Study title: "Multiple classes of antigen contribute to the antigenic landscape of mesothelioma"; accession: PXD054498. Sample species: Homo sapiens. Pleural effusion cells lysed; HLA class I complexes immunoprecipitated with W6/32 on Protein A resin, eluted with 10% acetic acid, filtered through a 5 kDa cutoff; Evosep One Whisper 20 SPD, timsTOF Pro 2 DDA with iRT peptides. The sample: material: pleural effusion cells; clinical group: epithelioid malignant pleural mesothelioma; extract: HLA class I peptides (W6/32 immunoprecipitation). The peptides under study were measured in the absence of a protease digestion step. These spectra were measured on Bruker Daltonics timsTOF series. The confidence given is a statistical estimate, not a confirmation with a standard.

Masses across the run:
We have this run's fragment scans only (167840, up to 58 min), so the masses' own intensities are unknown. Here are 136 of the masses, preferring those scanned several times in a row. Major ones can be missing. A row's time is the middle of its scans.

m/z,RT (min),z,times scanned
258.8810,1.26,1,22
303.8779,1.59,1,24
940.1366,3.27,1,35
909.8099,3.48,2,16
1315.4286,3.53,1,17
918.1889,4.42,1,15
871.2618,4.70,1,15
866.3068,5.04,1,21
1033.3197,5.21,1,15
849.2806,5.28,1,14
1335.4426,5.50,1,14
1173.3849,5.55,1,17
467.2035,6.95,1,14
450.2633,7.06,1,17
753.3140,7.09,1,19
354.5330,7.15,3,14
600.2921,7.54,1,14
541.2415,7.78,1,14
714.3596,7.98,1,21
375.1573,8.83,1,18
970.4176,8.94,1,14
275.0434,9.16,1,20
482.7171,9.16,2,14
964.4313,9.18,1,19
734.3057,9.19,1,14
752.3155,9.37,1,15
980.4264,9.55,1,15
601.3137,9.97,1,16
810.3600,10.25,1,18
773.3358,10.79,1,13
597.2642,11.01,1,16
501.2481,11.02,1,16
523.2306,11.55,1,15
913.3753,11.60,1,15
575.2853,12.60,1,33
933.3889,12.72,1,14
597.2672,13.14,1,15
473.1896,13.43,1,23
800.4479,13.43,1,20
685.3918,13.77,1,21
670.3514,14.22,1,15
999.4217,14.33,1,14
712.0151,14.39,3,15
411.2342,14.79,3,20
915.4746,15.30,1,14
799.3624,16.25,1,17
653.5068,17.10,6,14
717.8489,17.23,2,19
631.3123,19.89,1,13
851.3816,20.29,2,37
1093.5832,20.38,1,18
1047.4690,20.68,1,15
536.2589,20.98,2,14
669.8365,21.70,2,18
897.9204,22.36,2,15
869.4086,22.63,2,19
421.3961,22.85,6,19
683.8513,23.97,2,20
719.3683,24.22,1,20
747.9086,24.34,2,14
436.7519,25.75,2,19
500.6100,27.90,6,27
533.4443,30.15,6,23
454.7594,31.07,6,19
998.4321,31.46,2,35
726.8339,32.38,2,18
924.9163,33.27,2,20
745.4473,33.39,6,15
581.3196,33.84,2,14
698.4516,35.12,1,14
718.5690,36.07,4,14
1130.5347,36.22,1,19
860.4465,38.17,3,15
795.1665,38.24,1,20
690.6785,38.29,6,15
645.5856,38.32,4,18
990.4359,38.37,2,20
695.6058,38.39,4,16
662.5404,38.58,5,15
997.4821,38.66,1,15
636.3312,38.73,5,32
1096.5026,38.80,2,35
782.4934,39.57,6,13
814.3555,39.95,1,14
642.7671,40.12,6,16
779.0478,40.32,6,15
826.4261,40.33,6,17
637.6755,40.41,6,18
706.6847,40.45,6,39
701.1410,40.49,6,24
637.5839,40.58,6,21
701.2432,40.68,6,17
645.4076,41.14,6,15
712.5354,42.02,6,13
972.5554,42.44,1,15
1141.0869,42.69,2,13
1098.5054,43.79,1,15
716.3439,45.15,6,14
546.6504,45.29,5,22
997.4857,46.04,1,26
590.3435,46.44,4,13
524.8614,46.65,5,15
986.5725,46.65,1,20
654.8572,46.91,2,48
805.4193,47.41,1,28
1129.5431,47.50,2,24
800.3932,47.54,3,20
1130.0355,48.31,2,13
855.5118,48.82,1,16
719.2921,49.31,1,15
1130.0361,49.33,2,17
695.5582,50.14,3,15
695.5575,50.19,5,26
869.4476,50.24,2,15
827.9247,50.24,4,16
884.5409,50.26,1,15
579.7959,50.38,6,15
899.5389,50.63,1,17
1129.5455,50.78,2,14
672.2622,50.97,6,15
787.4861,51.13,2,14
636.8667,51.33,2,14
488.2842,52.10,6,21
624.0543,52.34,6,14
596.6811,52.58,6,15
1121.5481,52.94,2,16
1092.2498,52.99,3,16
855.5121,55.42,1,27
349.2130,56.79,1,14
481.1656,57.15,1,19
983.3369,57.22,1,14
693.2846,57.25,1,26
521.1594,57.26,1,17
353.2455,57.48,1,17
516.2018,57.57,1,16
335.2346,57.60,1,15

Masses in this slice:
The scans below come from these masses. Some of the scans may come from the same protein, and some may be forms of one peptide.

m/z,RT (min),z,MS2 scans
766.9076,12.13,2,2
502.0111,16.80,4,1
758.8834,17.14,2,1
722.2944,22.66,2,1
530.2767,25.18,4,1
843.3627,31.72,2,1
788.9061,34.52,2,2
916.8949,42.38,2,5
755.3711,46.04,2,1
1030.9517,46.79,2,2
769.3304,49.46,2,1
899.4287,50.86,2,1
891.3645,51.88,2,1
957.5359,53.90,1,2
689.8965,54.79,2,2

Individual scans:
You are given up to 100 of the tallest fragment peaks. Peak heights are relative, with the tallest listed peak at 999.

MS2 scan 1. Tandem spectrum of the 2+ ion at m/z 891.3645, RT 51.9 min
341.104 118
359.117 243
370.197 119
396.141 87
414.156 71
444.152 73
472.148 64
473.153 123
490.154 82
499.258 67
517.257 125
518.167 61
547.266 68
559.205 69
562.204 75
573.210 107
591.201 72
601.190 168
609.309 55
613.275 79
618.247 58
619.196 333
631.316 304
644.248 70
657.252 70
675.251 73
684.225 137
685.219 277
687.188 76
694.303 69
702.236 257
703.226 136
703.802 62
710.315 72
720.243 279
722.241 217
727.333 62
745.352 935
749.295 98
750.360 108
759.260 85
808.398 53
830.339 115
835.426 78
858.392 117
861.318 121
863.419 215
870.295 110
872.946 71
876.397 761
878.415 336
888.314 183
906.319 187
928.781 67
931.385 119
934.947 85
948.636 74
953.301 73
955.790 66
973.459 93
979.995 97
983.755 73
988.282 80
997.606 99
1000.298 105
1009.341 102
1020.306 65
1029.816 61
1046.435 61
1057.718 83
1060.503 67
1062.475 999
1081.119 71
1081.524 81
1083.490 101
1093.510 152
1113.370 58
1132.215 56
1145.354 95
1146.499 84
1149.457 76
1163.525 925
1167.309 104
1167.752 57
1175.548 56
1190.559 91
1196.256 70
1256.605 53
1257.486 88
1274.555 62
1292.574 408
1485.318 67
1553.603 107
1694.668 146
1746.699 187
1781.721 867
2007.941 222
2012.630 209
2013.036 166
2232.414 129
Peptide: EDNMETWMNNFHTL (high, 99%)
Protein: Exportin-2 (CSE1L, P55060)
Peak labels: y(3) 370.197, y(5) 631.316, y(6) 745.352, y(7) 876.397, y(8) 1062.475, y(9) 1163.525, y(10) 1292.574, b(3) 359.117, b(4) 490.154, b(5) 619.196, b(6) 720.243, b(7) 906.319, y(4)-H2O 499.258, y(6)-H2O 727.333, y(7)-H2O 858.392, y(9)-NH3 1146.499, y(10)-H2O 1274.555, y(11)-NH3 2+ 703.802, b(3)-H2O 341.104, b(4)-H2O 472.148, b(5)-H2O 601.190, b(6)-H2O 702.236, b(6)-NH3 703.226, b(7)-H2O 888.314, a(5) 591.201, prec 1781.721

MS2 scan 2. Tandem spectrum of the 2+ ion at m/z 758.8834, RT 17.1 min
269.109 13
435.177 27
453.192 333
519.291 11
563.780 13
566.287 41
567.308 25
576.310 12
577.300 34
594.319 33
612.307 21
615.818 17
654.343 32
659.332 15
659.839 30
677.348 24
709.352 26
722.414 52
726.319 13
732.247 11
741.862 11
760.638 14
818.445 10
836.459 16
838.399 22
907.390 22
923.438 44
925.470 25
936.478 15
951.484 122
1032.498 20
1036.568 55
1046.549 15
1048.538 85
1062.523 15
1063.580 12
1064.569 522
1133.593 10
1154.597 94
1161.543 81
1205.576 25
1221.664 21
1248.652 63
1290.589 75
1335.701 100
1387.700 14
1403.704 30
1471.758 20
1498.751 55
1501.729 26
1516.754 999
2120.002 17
Peptide: LLETHKNDIPSSY (high, 99%)
Protein: Exportin-2 (CSE1L, P55060)
Peak labels: y(2) 269.109, y(4) 453.192, y(5) 566.287, y(8) 923.438, y(10) 1161.543, y(11) 1290.589, y(12) 1403.704, b(5) 594.319, b(6) 722.414, b(7) 836.459, b(8) 951.484, b(9) 1064.569, b(11) 1248.652, b(12) 1335.701, y(4)-H2O 435.177, b(5)-H2O 576.310, b(7)-H2O 818.445, b(9)-H2O 1046.549, b(11)-H2O 2+ 615.818, b(12)-H2O 2+ 659.332, b(12)-NH3 2+ 659.839, a(9) 1036.568, prec 1516.754

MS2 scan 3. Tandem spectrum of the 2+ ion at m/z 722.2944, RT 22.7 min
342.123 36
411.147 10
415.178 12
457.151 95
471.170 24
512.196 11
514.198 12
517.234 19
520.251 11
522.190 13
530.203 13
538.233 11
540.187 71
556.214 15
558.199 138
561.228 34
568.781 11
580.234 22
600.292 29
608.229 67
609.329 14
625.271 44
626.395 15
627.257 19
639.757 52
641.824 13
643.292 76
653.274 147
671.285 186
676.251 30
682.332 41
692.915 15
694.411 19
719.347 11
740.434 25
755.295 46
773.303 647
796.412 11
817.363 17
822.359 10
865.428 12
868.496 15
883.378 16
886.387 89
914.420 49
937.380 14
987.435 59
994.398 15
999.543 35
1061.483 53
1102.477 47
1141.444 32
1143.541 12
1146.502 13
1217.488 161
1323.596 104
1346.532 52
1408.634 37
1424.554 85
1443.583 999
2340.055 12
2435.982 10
Peptide: PEDDTIPDEEHF (high, 99%)
Protein: Exportin-2 (CSE1L, P55060)
Peak labels: y(4) 561.228, y(5) 676.251, y(6) 773.303, y(7) 886.387, y(8) 987.435, y(9) 1102.477, y(10) 1217.488, y(11) 1346.532, b(3) 342.123, b(4) 457.151, b(5) 558.199, b(6) 671.285, b(10) 1141.444, b(11) 2+ 639.757, y(6)-H2O 755.295, b(5)-H2O 540.187, b(6)-H2O 653.274, b(9)-H2O 994.398, a(5) 530.203, a(6) 643.292, prec 1443.583, int. PDEE 471.170, int. PDEEH 608.229

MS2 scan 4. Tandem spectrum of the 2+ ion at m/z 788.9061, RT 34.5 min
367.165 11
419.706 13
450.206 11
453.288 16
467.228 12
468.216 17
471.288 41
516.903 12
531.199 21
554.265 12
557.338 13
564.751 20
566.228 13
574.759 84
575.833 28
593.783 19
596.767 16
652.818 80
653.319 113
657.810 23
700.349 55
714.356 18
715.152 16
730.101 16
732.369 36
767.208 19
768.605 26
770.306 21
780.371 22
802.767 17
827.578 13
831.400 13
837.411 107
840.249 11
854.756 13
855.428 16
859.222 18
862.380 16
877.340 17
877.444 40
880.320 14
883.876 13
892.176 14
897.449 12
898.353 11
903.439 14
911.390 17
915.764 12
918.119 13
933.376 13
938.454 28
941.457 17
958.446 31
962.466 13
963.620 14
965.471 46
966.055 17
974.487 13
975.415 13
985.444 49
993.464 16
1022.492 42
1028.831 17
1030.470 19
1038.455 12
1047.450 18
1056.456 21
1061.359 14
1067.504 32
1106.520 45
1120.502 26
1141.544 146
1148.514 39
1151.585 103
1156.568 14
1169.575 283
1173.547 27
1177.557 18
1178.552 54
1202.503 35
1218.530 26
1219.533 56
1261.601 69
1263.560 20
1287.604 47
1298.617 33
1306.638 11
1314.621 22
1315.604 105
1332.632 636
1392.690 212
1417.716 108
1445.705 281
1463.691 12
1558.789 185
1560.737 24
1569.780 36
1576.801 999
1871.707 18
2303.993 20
Peptide: IASKANDHQGFYLL (high, 99%)
Protein: Exportin-2 (CSE1L, P55060)
Peak labels: y(7) 877.444, y(9) 1106.520, y(10) 1177.557, y(11) 2+ 653.319, y(12) 1392.690, y(13) 1463.691, y(13) 2+ 732.369, b(5) 471.288, b(7) 700.349, b(8) 837.411, b(9) 965.471, b(10) 1022.492, b(11) 1169.575, b(12) 1332.632, b(13) 1445.705, y(8)-H2O 974.487, y(11)-H2O 1287.604, b(5)-H2O 453.288, b(11)-H2O 1151.585, b(12)-H2O 1314.621, b(12)-NH3 1315.604, b(12)-H2O 2+ 657.810, b(13)-H2O 2+ 714.356, a(13) 1417.716, prec-NH3 2+ 780.371, prec 1576.801

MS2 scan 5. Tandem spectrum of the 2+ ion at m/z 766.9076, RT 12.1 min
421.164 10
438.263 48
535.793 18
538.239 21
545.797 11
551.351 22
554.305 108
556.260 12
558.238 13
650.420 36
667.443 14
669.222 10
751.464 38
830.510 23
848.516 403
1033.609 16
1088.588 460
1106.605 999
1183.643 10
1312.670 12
Peptide: unknown

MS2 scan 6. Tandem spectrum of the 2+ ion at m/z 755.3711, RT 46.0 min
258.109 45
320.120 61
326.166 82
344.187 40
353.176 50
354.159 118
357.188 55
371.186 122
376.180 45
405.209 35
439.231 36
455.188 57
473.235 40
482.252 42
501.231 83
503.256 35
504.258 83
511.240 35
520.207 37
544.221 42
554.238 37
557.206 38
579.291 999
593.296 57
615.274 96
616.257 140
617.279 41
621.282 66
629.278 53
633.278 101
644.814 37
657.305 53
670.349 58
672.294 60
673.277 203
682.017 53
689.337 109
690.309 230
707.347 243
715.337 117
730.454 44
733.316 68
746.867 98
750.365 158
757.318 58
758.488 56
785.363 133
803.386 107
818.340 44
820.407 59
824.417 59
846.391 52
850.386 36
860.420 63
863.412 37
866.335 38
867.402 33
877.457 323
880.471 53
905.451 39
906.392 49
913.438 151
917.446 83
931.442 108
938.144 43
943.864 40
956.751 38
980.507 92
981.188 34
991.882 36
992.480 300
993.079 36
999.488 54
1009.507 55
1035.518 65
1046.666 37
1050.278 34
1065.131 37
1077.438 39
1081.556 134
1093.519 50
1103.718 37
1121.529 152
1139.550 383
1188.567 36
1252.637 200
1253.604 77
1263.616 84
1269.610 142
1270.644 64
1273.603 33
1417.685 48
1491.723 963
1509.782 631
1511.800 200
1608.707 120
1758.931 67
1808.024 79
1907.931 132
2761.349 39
Peptide: QEIFDGIQPKMFG (high, 99%)
Protein: Exportin-2 (CSE1L, P55060)
Peak labels: y(4) 482.252, y(5) 579.291, y(6) 707.347, y(8) 877.457, y(8) 2+ 439.231, y(9) 992.480, y(10) 1139.550, y(11) 1252.637, b(2) 258.109, b(3) 371.186, b(5) 633.278, b(6) 690.309, b(7) 803.386, b(8) 931.442, y(8)-NH3 860.420, y(10)-H2O 1121.529, b(3)-H2O 353.176, b(4)-NH3 501.231, b(5)-H2O 615.274, b(5)-NH3 616.257, b(6)-H2O 672.294, b(6)-NH3 673.277, b(7)-H2O 785.363, b(8)-H2O 913.438, b(11)-H2O 1269.610, b(12)-NH3 1417.685, prec-NH3 2+ 746.867, int. FDG 320.120, int. PKM 357.188, int. IFD 376.180, int. PKMF 504.258

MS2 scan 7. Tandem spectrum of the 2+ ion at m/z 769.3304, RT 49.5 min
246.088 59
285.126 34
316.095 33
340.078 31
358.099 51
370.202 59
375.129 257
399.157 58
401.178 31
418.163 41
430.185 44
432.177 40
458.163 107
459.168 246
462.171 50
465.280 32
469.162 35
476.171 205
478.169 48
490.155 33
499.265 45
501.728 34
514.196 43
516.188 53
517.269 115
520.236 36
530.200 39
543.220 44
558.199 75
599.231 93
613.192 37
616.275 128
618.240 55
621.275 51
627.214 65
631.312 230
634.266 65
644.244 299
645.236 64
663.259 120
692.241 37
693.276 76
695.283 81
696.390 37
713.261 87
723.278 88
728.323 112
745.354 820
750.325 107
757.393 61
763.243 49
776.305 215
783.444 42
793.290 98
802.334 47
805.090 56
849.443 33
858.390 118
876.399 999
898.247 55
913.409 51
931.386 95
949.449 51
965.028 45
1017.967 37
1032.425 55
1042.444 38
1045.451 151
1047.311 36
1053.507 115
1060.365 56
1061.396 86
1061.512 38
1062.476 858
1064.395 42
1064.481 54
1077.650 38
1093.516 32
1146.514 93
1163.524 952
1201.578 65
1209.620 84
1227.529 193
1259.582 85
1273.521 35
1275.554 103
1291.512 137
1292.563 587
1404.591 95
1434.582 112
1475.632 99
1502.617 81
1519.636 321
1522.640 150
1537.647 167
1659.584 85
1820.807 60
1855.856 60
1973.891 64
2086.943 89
Against scan 1, the neutral mass is about 244.07 Da lighter. The peaks in common include scan 1's y(3), y(5), y(6), y(7), y(8), y(9) and y(10). Moved by the same mass: that scan's b(4) to 246.088 (b(2) here), b(5) to 375.129 (b(3) here), b(6) to 476.171 (b(4) here).
Peptide: NMETWMNNFHTL (high, 99%)
Protein: Exportin-2 (CSE1L, P55060)
Peak labels: y(3) 370.202, y(4) 517.269, y(5) 631.312, y(6) 745.354, y(7) 876.399, y(8) 1062.476, y(9) 1163.524, y(10) 1292.563, b(2) 246.088, b(3) 375.129, b(4) 476.171, b(6) 793.290, y(4)-H2O 499.265, y(6)-NH3 728.323, y(7)-H2O 858.390, y(7)-NH3 2+ 430.185, y(8)-NH3 1045.451, y(9)-NH3 1146.514, y(10)-NH3 1275.554, b(3)-NH3 358.099, b(4)-H2O 458.163, b(5)-H2O 644.244, b(5)-NH3 645.236, prec 1537.647, int. FH 285.126

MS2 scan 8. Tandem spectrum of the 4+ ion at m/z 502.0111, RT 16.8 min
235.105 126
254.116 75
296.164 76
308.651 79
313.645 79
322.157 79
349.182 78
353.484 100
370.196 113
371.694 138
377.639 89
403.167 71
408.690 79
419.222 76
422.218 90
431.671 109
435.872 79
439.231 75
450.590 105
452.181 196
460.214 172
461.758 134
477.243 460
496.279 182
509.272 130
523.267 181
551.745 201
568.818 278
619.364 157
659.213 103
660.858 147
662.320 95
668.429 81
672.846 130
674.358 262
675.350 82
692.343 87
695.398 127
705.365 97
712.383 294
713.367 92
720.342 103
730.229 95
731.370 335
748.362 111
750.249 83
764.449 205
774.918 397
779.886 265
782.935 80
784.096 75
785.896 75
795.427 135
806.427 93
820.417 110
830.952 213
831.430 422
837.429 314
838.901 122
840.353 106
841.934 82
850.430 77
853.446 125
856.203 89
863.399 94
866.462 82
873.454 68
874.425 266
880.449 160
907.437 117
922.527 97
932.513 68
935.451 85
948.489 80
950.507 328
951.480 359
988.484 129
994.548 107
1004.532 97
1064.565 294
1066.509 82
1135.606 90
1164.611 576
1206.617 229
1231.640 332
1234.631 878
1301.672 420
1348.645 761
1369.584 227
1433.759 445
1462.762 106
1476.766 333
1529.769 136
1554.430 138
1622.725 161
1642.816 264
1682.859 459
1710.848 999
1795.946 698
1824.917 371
Peptide: YAKNPSVNWKHKDAAIY (fairly high, 90%)
Protein: Exportin-2 (CSE1L, P55060)
Peak labels: y(11) 2+ 672.846, y(14) 1642.816, b(2) 235.105, b(4) 477.243, b(8) 874.425, b(14) 2+ 820.417, b(15) 1710.848, y(4)-H2O 419.222, y(16)-NH3 1824.917, b(4)-NH3 460.214, b(6)-H2O 2+ 322.157, b(7)-H2O 2+ 371.694, a(15) 1682.859

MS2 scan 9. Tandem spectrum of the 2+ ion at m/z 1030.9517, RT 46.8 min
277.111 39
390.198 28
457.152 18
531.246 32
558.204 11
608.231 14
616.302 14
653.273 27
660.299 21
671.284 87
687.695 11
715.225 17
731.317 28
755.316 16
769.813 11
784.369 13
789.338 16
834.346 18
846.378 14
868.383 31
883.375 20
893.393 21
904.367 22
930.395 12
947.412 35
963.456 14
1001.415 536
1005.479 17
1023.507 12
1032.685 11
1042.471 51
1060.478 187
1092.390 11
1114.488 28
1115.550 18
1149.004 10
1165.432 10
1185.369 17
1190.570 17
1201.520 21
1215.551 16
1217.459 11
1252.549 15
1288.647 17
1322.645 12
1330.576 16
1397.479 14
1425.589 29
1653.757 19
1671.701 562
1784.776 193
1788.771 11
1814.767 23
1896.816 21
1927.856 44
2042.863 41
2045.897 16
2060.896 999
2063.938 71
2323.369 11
Peptide: FELPEDDTIPDEEHFID (high, 99%)
Protein: Exportin-2 (CSE1L, P55060)
Peak labels: y(4) 531.246, y(5) 660.299, y(6) 789.338, y(7) 904.367, y(8) 1001.415, y(9) 1114.488, y(10) 1215.551, y(11) 1330.576, y(14) 1671.701, y(15) 1784.776, b(2) 277.111, b(3) 390.198, b(5) 616.302, b(6) 731.317, b(8) 947.412, b(9) 1060.478, b(14) 2+ 834.346, b(15) 1814.767, b(16) 1927.856, b(9)-H2O 1042.471, prec 2060.896, int. PEDD 457.152, int. PEDDT 558.204, int. PDEEH 608.231, int. PEDDTI 671.284

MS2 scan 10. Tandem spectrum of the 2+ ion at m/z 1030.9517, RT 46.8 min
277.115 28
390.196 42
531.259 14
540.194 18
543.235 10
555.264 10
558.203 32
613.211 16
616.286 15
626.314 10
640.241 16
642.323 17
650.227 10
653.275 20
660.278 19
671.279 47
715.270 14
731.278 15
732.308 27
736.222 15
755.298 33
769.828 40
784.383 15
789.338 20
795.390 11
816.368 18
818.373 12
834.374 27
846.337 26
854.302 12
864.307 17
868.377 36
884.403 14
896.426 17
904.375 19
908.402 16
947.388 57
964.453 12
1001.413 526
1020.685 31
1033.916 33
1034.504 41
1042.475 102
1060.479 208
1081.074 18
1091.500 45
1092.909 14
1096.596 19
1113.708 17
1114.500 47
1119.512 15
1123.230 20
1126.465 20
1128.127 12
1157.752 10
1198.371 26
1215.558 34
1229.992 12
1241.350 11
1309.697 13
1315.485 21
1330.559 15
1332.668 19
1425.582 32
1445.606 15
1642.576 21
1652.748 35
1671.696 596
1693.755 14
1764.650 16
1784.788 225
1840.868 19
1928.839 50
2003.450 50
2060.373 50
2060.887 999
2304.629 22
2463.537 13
Same precursor as scan 9 and at about the same time. Shared peaks include that scan's y(6), y(7), y(8), y(9), y(10), y(11), y(14) and y(15).
Peptide: FELPEDDTIPDEEHFID (high, 99%)
Protein: Exportin-2 (CSE1L, P55060)
Peak labels: y(4) 531.259, y(5) 660.278, y(6) 789.338, y(7) 904.375, y(8) 1001.413, y(9) 1114.500, y(10) 1215.558, y(11) 1330.559, y(12) 1445.606, y(14) 1671.696, y(15) 1784.788, b(2) 277.115, b(3) 390.196, b(5) 616.286, b(7) 846.337, b(8) 947.388, b(9) 1060.479, b(14) 2+ 834.374, b(16) 2+ 964.453, b(9)-H2O 1042.475, prec 2060.887, int. PEDDT 558.203, int. PEDDTI 671.279, int. PDEEHF 755.298

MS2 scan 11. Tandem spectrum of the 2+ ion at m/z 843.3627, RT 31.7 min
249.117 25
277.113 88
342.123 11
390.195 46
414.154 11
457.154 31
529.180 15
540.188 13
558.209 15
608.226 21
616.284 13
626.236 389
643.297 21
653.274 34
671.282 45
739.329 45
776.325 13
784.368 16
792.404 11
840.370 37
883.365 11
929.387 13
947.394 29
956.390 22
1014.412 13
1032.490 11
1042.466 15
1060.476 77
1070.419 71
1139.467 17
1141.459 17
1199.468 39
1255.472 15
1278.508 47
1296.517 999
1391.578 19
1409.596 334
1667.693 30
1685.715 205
Against scan 9, the neutral mass is about 375.18 Da lighter. Shared peaks include scan 9's b(2), b(3), b(8) and b(9). Moved by the same mass: that scan's y(6) to 414.154 (y(3) here), y(7) to 529.180 (y(4) here), y(8) to 626.236 (y(5) here), y(10) to 840.370 (y(7) here), y(14) to 1296.517 (y(11) here).
Peptide: FELPEDDTIPDEEH (high, 99%)
Protein: Exportin-2 (CSE1L, P55060)
Peak labels: y(3) 414.154, y(4) 529.180, y(5) 626.236, y(6) 739.329, y(7) 840.370, y(9) 1070.419, y(10) 1199.468, y(11) 1296.517, y(12) 1409.596, b(2) 277.113, b(3) 390.195, b(5) 616.284, b(8) 947.394, b(9) 1060.476, y(5)-H2O 608.226, y(11)-H2O 1278.508, y(12)-H2O 1391.578, b(8)-H2O 929.387, b(9)-H2O 1042.466, a(2) 249.117, a(9) 1032.490, prec 1685.715, int. PED 342.123, int. PEDD 457.154, int. PEDDTI 671.282

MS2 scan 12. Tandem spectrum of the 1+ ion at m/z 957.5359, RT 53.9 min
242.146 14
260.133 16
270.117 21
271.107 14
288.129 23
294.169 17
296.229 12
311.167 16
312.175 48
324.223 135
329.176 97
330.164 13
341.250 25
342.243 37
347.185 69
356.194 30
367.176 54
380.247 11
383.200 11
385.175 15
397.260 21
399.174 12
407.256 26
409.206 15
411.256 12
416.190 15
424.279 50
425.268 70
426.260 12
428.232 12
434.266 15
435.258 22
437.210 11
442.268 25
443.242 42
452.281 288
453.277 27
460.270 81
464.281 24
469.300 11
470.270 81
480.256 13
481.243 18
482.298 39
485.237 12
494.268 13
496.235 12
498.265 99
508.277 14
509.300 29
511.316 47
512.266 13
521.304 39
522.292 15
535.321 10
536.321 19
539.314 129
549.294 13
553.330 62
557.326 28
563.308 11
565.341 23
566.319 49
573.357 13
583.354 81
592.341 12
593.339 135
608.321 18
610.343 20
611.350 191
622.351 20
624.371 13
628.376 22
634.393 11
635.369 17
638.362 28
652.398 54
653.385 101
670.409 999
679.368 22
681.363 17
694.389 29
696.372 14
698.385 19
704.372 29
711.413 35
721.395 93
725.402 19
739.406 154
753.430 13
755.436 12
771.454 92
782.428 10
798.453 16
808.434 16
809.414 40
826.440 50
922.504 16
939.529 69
Peptide: WTPLLQSL (high, 99%)
Protein: Exportin-2 (CSE1L, P55060)
Peak labels: y(3) 347.185, y(4) 460.270, y(5) 573.357, y(6) 670.409, y(7) 771.454, b(2) 288.129, b(3) 385.175, b(4) 498.265, b(5) 611.350, b(6) 739.406, b(7) 826.440, y(3)-H2O 329.176, y(4)-H2O 442.268, y(4)-NH3 443.242, y(6)-H2O 652.398, y(6)-NH3 653.385, y(7)-H2O 753.430, b(4)-H2O 480.256, b(5)-H2O 593.339, b(6)-H2O 721.395, b(7)-H2O 808.434, b(7)-NH3 809.414, a(2) 260.133, a(4) 470.270, a(5) 583.354, a(6) 711.413, a(7) 798.453, prec-H2O 939.529, int. LQ 242.146, int. PLL 324.223, int. TPLL 425.268, int. PLLQ 452.281, int. PLLQS 539.314, int. PLLQ M+1 453.277

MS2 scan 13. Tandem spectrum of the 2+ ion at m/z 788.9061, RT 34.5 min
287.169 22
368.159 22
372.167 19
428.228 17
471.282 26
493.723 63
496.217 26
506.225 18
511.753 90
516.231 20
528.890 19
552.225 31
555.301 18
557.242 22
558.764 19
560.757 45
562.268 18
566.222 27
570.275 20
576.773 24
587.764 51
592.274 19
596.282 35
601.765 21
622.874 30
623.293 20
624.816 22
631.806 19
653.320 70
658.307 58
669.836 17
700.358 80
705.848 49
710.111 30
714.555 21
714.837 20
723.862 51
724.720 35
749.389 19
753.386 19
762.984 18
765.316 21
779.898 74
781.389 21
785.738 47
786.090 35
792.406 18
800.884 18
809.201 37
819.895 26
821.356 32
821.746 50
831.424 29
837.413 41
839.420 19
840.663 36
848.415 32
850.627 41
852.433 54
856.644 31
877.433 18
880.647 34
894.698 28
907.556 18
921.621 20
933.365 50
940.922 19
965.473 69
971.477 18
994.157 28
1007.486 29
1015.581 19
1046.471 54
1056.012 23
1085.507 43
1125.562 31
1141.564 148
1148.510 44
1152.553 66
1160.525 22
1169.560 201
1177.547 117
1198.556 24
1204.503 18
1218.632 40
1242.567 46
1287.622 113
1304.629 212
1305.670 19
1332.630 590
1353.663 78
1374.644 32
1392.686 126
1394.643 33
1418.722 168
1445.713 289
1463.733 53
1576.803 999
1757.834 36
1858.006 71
Same precursor as scan 4 and at about the same time. Shared peaks include scan 4's b(9), b(11), b(12), b(13), y(7), y(10), y(11) 2+ and y(12).
Peptide: IASKANDHQGFYLL (high, 99%)
Protein: Exportin-2 (CSE1L, P55060)
Peak labels: y(4) 555.301, y(7) 877.433, y(10) 1177.547, y(11) 1305.670, y(11) 2+ 653.320, y(12) 1392.686, y(13) 1463.733, b(5) 471.282, b(7) 700.358, b(8) 837.413, b(9) 965.473, b(10) 2+ 511.753, b(11) 1169.560, b(12) 1332.630, b(13) 1445.713, y(10)-NH3 1160.525, y(11)-H2O 1287.622, y(12)-H2O 1374.644, y(13)-NH3 2+ 723.862, b(11)-NH3 1152.553, b(11)-NH3 2+ 576.773, b(12)-NH3 2+ 658.307, b(13)-NH3 2+ 714.837, a(11) 1141.564, a(12) 1304.629, prec-H2O 2+ 779.898, prec 1576.803, int. ASK 287.169, int. GFY 368.159, int. QGFY 496.217

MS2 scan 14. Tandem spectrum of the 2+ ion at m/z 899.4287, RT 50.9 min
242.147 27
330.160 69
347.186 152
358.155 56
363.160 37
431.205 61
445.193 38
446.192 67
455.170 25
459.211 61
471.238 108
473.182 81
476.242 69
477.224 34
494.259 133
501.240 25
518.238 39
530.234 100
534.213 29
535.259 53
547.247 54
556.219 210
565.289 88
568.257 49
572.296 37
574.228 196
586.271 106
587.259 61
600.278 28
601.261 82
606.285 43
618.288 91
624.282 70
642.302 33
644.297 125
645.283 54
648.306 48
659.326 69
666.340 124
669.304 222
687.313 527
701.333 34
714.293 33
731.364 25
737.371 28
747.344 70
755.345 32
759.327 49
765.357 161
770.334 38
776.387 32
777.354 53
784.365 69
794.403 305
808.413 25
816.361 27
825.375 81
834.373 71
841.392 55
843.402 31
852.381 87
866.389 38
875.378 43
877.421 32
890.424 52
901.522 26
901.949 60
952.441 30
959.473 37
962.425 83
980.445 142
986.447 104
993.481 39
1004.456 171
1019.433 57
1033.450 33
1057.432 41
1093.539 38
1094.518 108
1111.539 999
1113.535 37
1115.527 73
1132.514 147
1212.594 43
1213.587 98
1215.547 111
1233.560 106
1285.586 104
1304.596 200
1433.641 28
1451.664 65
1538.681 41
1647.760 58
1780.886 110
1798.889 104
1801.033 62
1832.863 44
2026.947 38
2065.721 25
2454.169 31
Peptide: IDIEDTPGYQTAFSQL (high, 99%)
Protein: Exportin-2 (CSE1L, P55060)
Peak labels: y(3) 347.186, y(4) 494.259, y(5) 565.289, y(6) 666.340, y(7) 794.403, y(10) 1111.539, y(11) 1212.594, b(4) 471.238, b(5) 586.271, b(6) 687.313, b(7) 784.365, b(8) 841.392, b(9) 1004.456, b(10) 1132.514, b(11) 1233.560, b(12) 1304.596, b(13) 1451.664, b(14) 1538.681, y(2)-H2O 242.147, y(3)-NH3 330.160, y(4)-H2O 476.242, y(7)-H2O 776.387, y(10)-H2O 1093.539, y(10)-NH3 1094.518, b(5)-H2O 568.257, b(6)-H2O 669.304, b(9)-H2O 986.447, b(11)-H2O 1215.547, b(13)-H2O 1433.641, a(6) 659.326, prec-H2O 2+ 890.424, int. DIE 358.155, int. FSQ 363.160, int. IEDT 459.211, int. DIED 473.182, int. PGYQT 547.247, int. PGYQTA 618.288

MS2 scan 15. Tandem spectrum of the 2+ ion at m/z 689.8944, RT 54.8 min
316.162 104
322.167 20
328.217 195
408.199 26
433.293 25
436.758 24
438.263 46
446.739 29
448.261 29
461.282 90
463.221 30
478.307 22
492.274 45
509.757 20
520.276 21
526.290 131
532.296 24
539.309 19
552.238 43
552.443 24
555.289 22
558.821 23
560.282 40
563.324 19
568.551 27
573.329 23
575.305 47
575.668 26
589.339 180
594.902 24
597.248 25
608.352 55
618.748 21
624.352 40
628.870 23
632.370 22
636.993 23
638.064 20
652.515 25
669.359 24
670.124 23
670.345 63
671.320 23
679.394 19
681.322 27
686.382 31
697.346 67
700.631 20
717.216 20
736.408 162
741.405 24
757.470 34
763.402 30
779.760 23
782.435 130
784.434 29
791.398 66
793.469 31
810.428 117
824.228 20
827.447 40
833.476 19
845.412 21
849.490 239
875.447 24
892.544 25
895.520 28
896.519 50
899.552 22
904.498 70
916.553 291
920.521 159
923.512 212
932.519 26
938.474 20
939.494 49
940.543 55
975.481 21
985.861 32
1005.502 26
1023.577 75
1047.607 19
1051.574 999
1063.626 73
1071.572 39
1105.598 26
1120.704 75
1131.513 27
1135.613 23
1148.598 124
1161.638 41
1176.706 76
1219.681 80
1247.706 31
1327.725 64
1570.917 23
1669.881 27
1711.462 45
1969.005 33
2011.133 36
Peptide: MALFPHLLQPVL (high, 99%)
Protein: Exportin-2 (CSE1L, P55060)
Peak labels: y(3) 328.217, y(8) 916.553, y(9) 1063.626, y(10) 1176.706, b(3) 316.162, b(4) 463.221, b(5) 560.282, b(6) 697.346, b(7) 810.428, b(8) 923.512, b(9) 1051.574, b(9) 2+ 526.290, b(10) 1148.598, b(11) 1247.706, b(11) 2+ 624.352, y(4)-H2O 438.263, y(8)-NH3 899.552, a(5) 532.296, a(6) 669.359, a(7) 782.435, a(8) 895.520, a(9) 1023.577, a(11) 1219.681, int. PHLL 461.282, int. PHLLQ 589.339

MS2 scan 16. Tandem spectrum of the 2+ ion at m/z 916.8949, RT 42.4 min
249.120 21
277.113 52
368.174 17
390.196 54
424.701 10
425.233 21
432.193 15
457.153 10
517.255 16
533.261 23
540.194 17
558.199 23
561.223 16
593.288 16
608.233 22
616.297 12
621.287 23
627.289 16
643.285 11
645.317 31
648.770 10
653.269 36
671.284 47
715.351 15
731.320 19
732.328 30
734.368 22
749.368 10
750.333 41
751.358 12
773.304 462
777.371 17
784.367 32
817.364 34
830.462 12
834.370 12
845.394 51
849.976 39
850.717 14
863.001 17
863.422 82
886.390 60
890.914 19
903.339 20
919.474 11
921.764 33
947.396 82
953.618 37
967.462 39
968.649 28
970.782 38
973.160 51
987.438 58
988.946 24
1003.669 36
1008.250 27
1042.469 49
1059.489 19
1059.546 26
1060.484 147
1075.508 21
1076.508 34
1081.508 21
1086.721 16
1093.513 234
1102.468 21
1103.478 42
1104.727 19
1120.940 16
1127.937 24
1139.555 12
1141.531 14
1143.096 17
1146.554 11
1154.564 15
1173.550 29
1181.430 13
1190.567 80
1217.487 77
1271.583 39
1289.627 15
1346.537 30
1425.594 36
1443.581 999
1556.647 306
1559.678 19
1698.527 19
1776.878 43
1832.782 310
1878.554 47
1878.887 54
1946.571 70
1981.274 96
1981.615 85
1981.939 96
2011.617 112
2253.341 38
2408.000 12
Compared with scan 11, the neutral mass is about 147.06 Da heavier. The peaks in common include scan 11's b(2), b(3), b(5), b(8) and b(9). Shifted by that mass: scan 11's y(3) to 561.223 (y(4) here), y(5) to 773.304 (y(6) here), y(6) to 886.390 (y(7) here), y(7) to 987.438 (y(8) here), y(9) to 1217.487 (y(10) here).
Peptide: FELPEDDTIPDEEHF (high, 99%)
Protein: Exportin-2 (CSE1L, P55060)
Peak labels: y(3) 432.193, y(4) 561.223, y(6) 773.304, y(7) 886.390, y(8) 987.438, y(9) 1102.468, y(10) 1217.487, y(11) 1346.537, y(12) 1443.581, y(13) 1556.647, b(2) 277.113, b(3) 390.196, b(5) 616.297, b(6) 731.320, b(8) 947.396, b(9) 1060.484, b(14) 2+ 834.370, y(12)-H2O 1425.594, b(9)-H2O 1042.469, a(2) 249.120, prec 1832.782, int. PEDD 457.153, int. PEDDT 558.199, int. PDEEH 608.233, int. PEDDTI 671.284

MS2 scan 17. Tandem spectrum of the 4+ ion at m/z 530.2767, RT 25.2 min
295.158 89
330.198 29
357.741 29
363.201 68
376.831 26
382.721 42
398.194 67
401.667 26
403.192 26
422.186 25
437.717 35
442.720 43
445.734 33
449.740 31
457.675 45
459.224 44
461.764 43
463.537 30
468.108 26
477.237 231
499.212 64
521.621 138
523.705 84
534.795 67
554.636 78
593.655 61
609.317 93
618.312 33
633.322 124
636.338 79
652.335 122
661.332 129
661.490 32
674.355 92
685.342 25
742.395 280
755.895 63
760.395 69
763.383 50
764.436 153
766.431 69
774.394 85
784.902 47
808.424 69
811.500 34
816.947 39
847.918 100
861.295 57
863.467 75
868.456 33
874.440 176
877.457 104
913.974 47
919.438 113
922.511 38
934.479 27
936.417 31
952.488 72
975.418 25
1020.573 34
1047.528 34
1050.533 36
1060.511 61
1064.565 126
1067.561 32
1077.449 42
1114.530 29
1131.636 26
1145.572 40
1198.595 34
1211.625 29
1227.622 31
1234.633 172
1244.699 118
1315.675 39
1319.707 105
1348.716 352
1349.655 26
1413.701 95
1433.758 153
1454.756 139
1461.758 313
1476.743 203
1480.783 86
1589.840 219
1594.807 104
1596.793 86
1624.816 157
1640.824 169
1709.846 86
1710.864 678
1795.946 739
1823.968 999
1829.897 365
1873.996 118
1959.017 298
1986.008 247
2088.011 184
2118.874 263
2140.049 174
Against scan 8, this peptide measures about 113.06 Da heavier. The peaks in common include that scan's b(4), b(8) and b(15).
Peptide: YAKNPSVNWKHKDAAIYL (high, 99%)
Protein: Exportin-2 (CSE1L, P55060)
Peak labels: y(2) 295.158, y(10) 1244.699, y(17) 3+ 652.335, b(3) 363.201, b(4) 477.237, b(6) 661.332, b(7) 760.395, b(8) 874.440, b(8) 2+ 437.717, b(9) 1060.511, b(13) 2+ 784.902, b(15) 1710.864, b(16) 1823.968, y(10)-NH3 1227.622, y(14)-NH3 1624.816, b(4)-H2O 459.224, b(7)-H2O 742.395, a(16) 1795.946

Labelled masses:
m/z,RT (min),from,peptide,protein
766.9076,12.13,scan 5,unassigned,-
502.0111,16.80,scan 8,YAKNPSVNWKHKDAAIY,CSE1L
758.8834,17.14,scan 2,LLETHKNDIPSSY,CSE1L
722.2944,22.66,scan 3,PEDDTIPDEEHF,CSE1L
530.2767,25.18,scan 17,YAKNPSVNWKHKDAAIYL,CSE1L
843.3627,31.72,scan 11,FELPEDDTIPDEEH,CSE1L
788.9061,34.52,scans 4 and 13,IASKANDHQGFYLL,CSE1L
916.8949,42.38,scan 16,FELPEDDTIPDEEHF,CSE1L
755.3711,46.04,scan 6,QEIFDGIQPKMFG,CSE1L
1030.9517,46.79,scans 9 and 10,FELPEDDTIPDEEHFID,CSE1L
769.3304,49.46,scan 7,NMETWMNNFHTL,CSE1L
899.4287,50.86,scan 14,IDIEDTPGYQTAFSQL,CSE1L
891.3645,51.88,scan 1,EDNMETWMNNFHTL,CSE1L
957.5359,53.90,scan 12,WTPLLQSL,CSE1L
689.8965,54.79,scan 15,MALFPHLLQPVL,CSE1L

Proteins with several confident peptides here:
- Scans 1, 2, 3, 4, 6, 7, 8, 9, 10, 11, 12, 13, 14, 15, 16 and 17: 14 peptides of Exportin-2 (CSE1L, P55060). These scans cover residues 232-245, 416-433, 670-694, 738-751, 807-819, 865-872 and 876-906 of its 971 residues.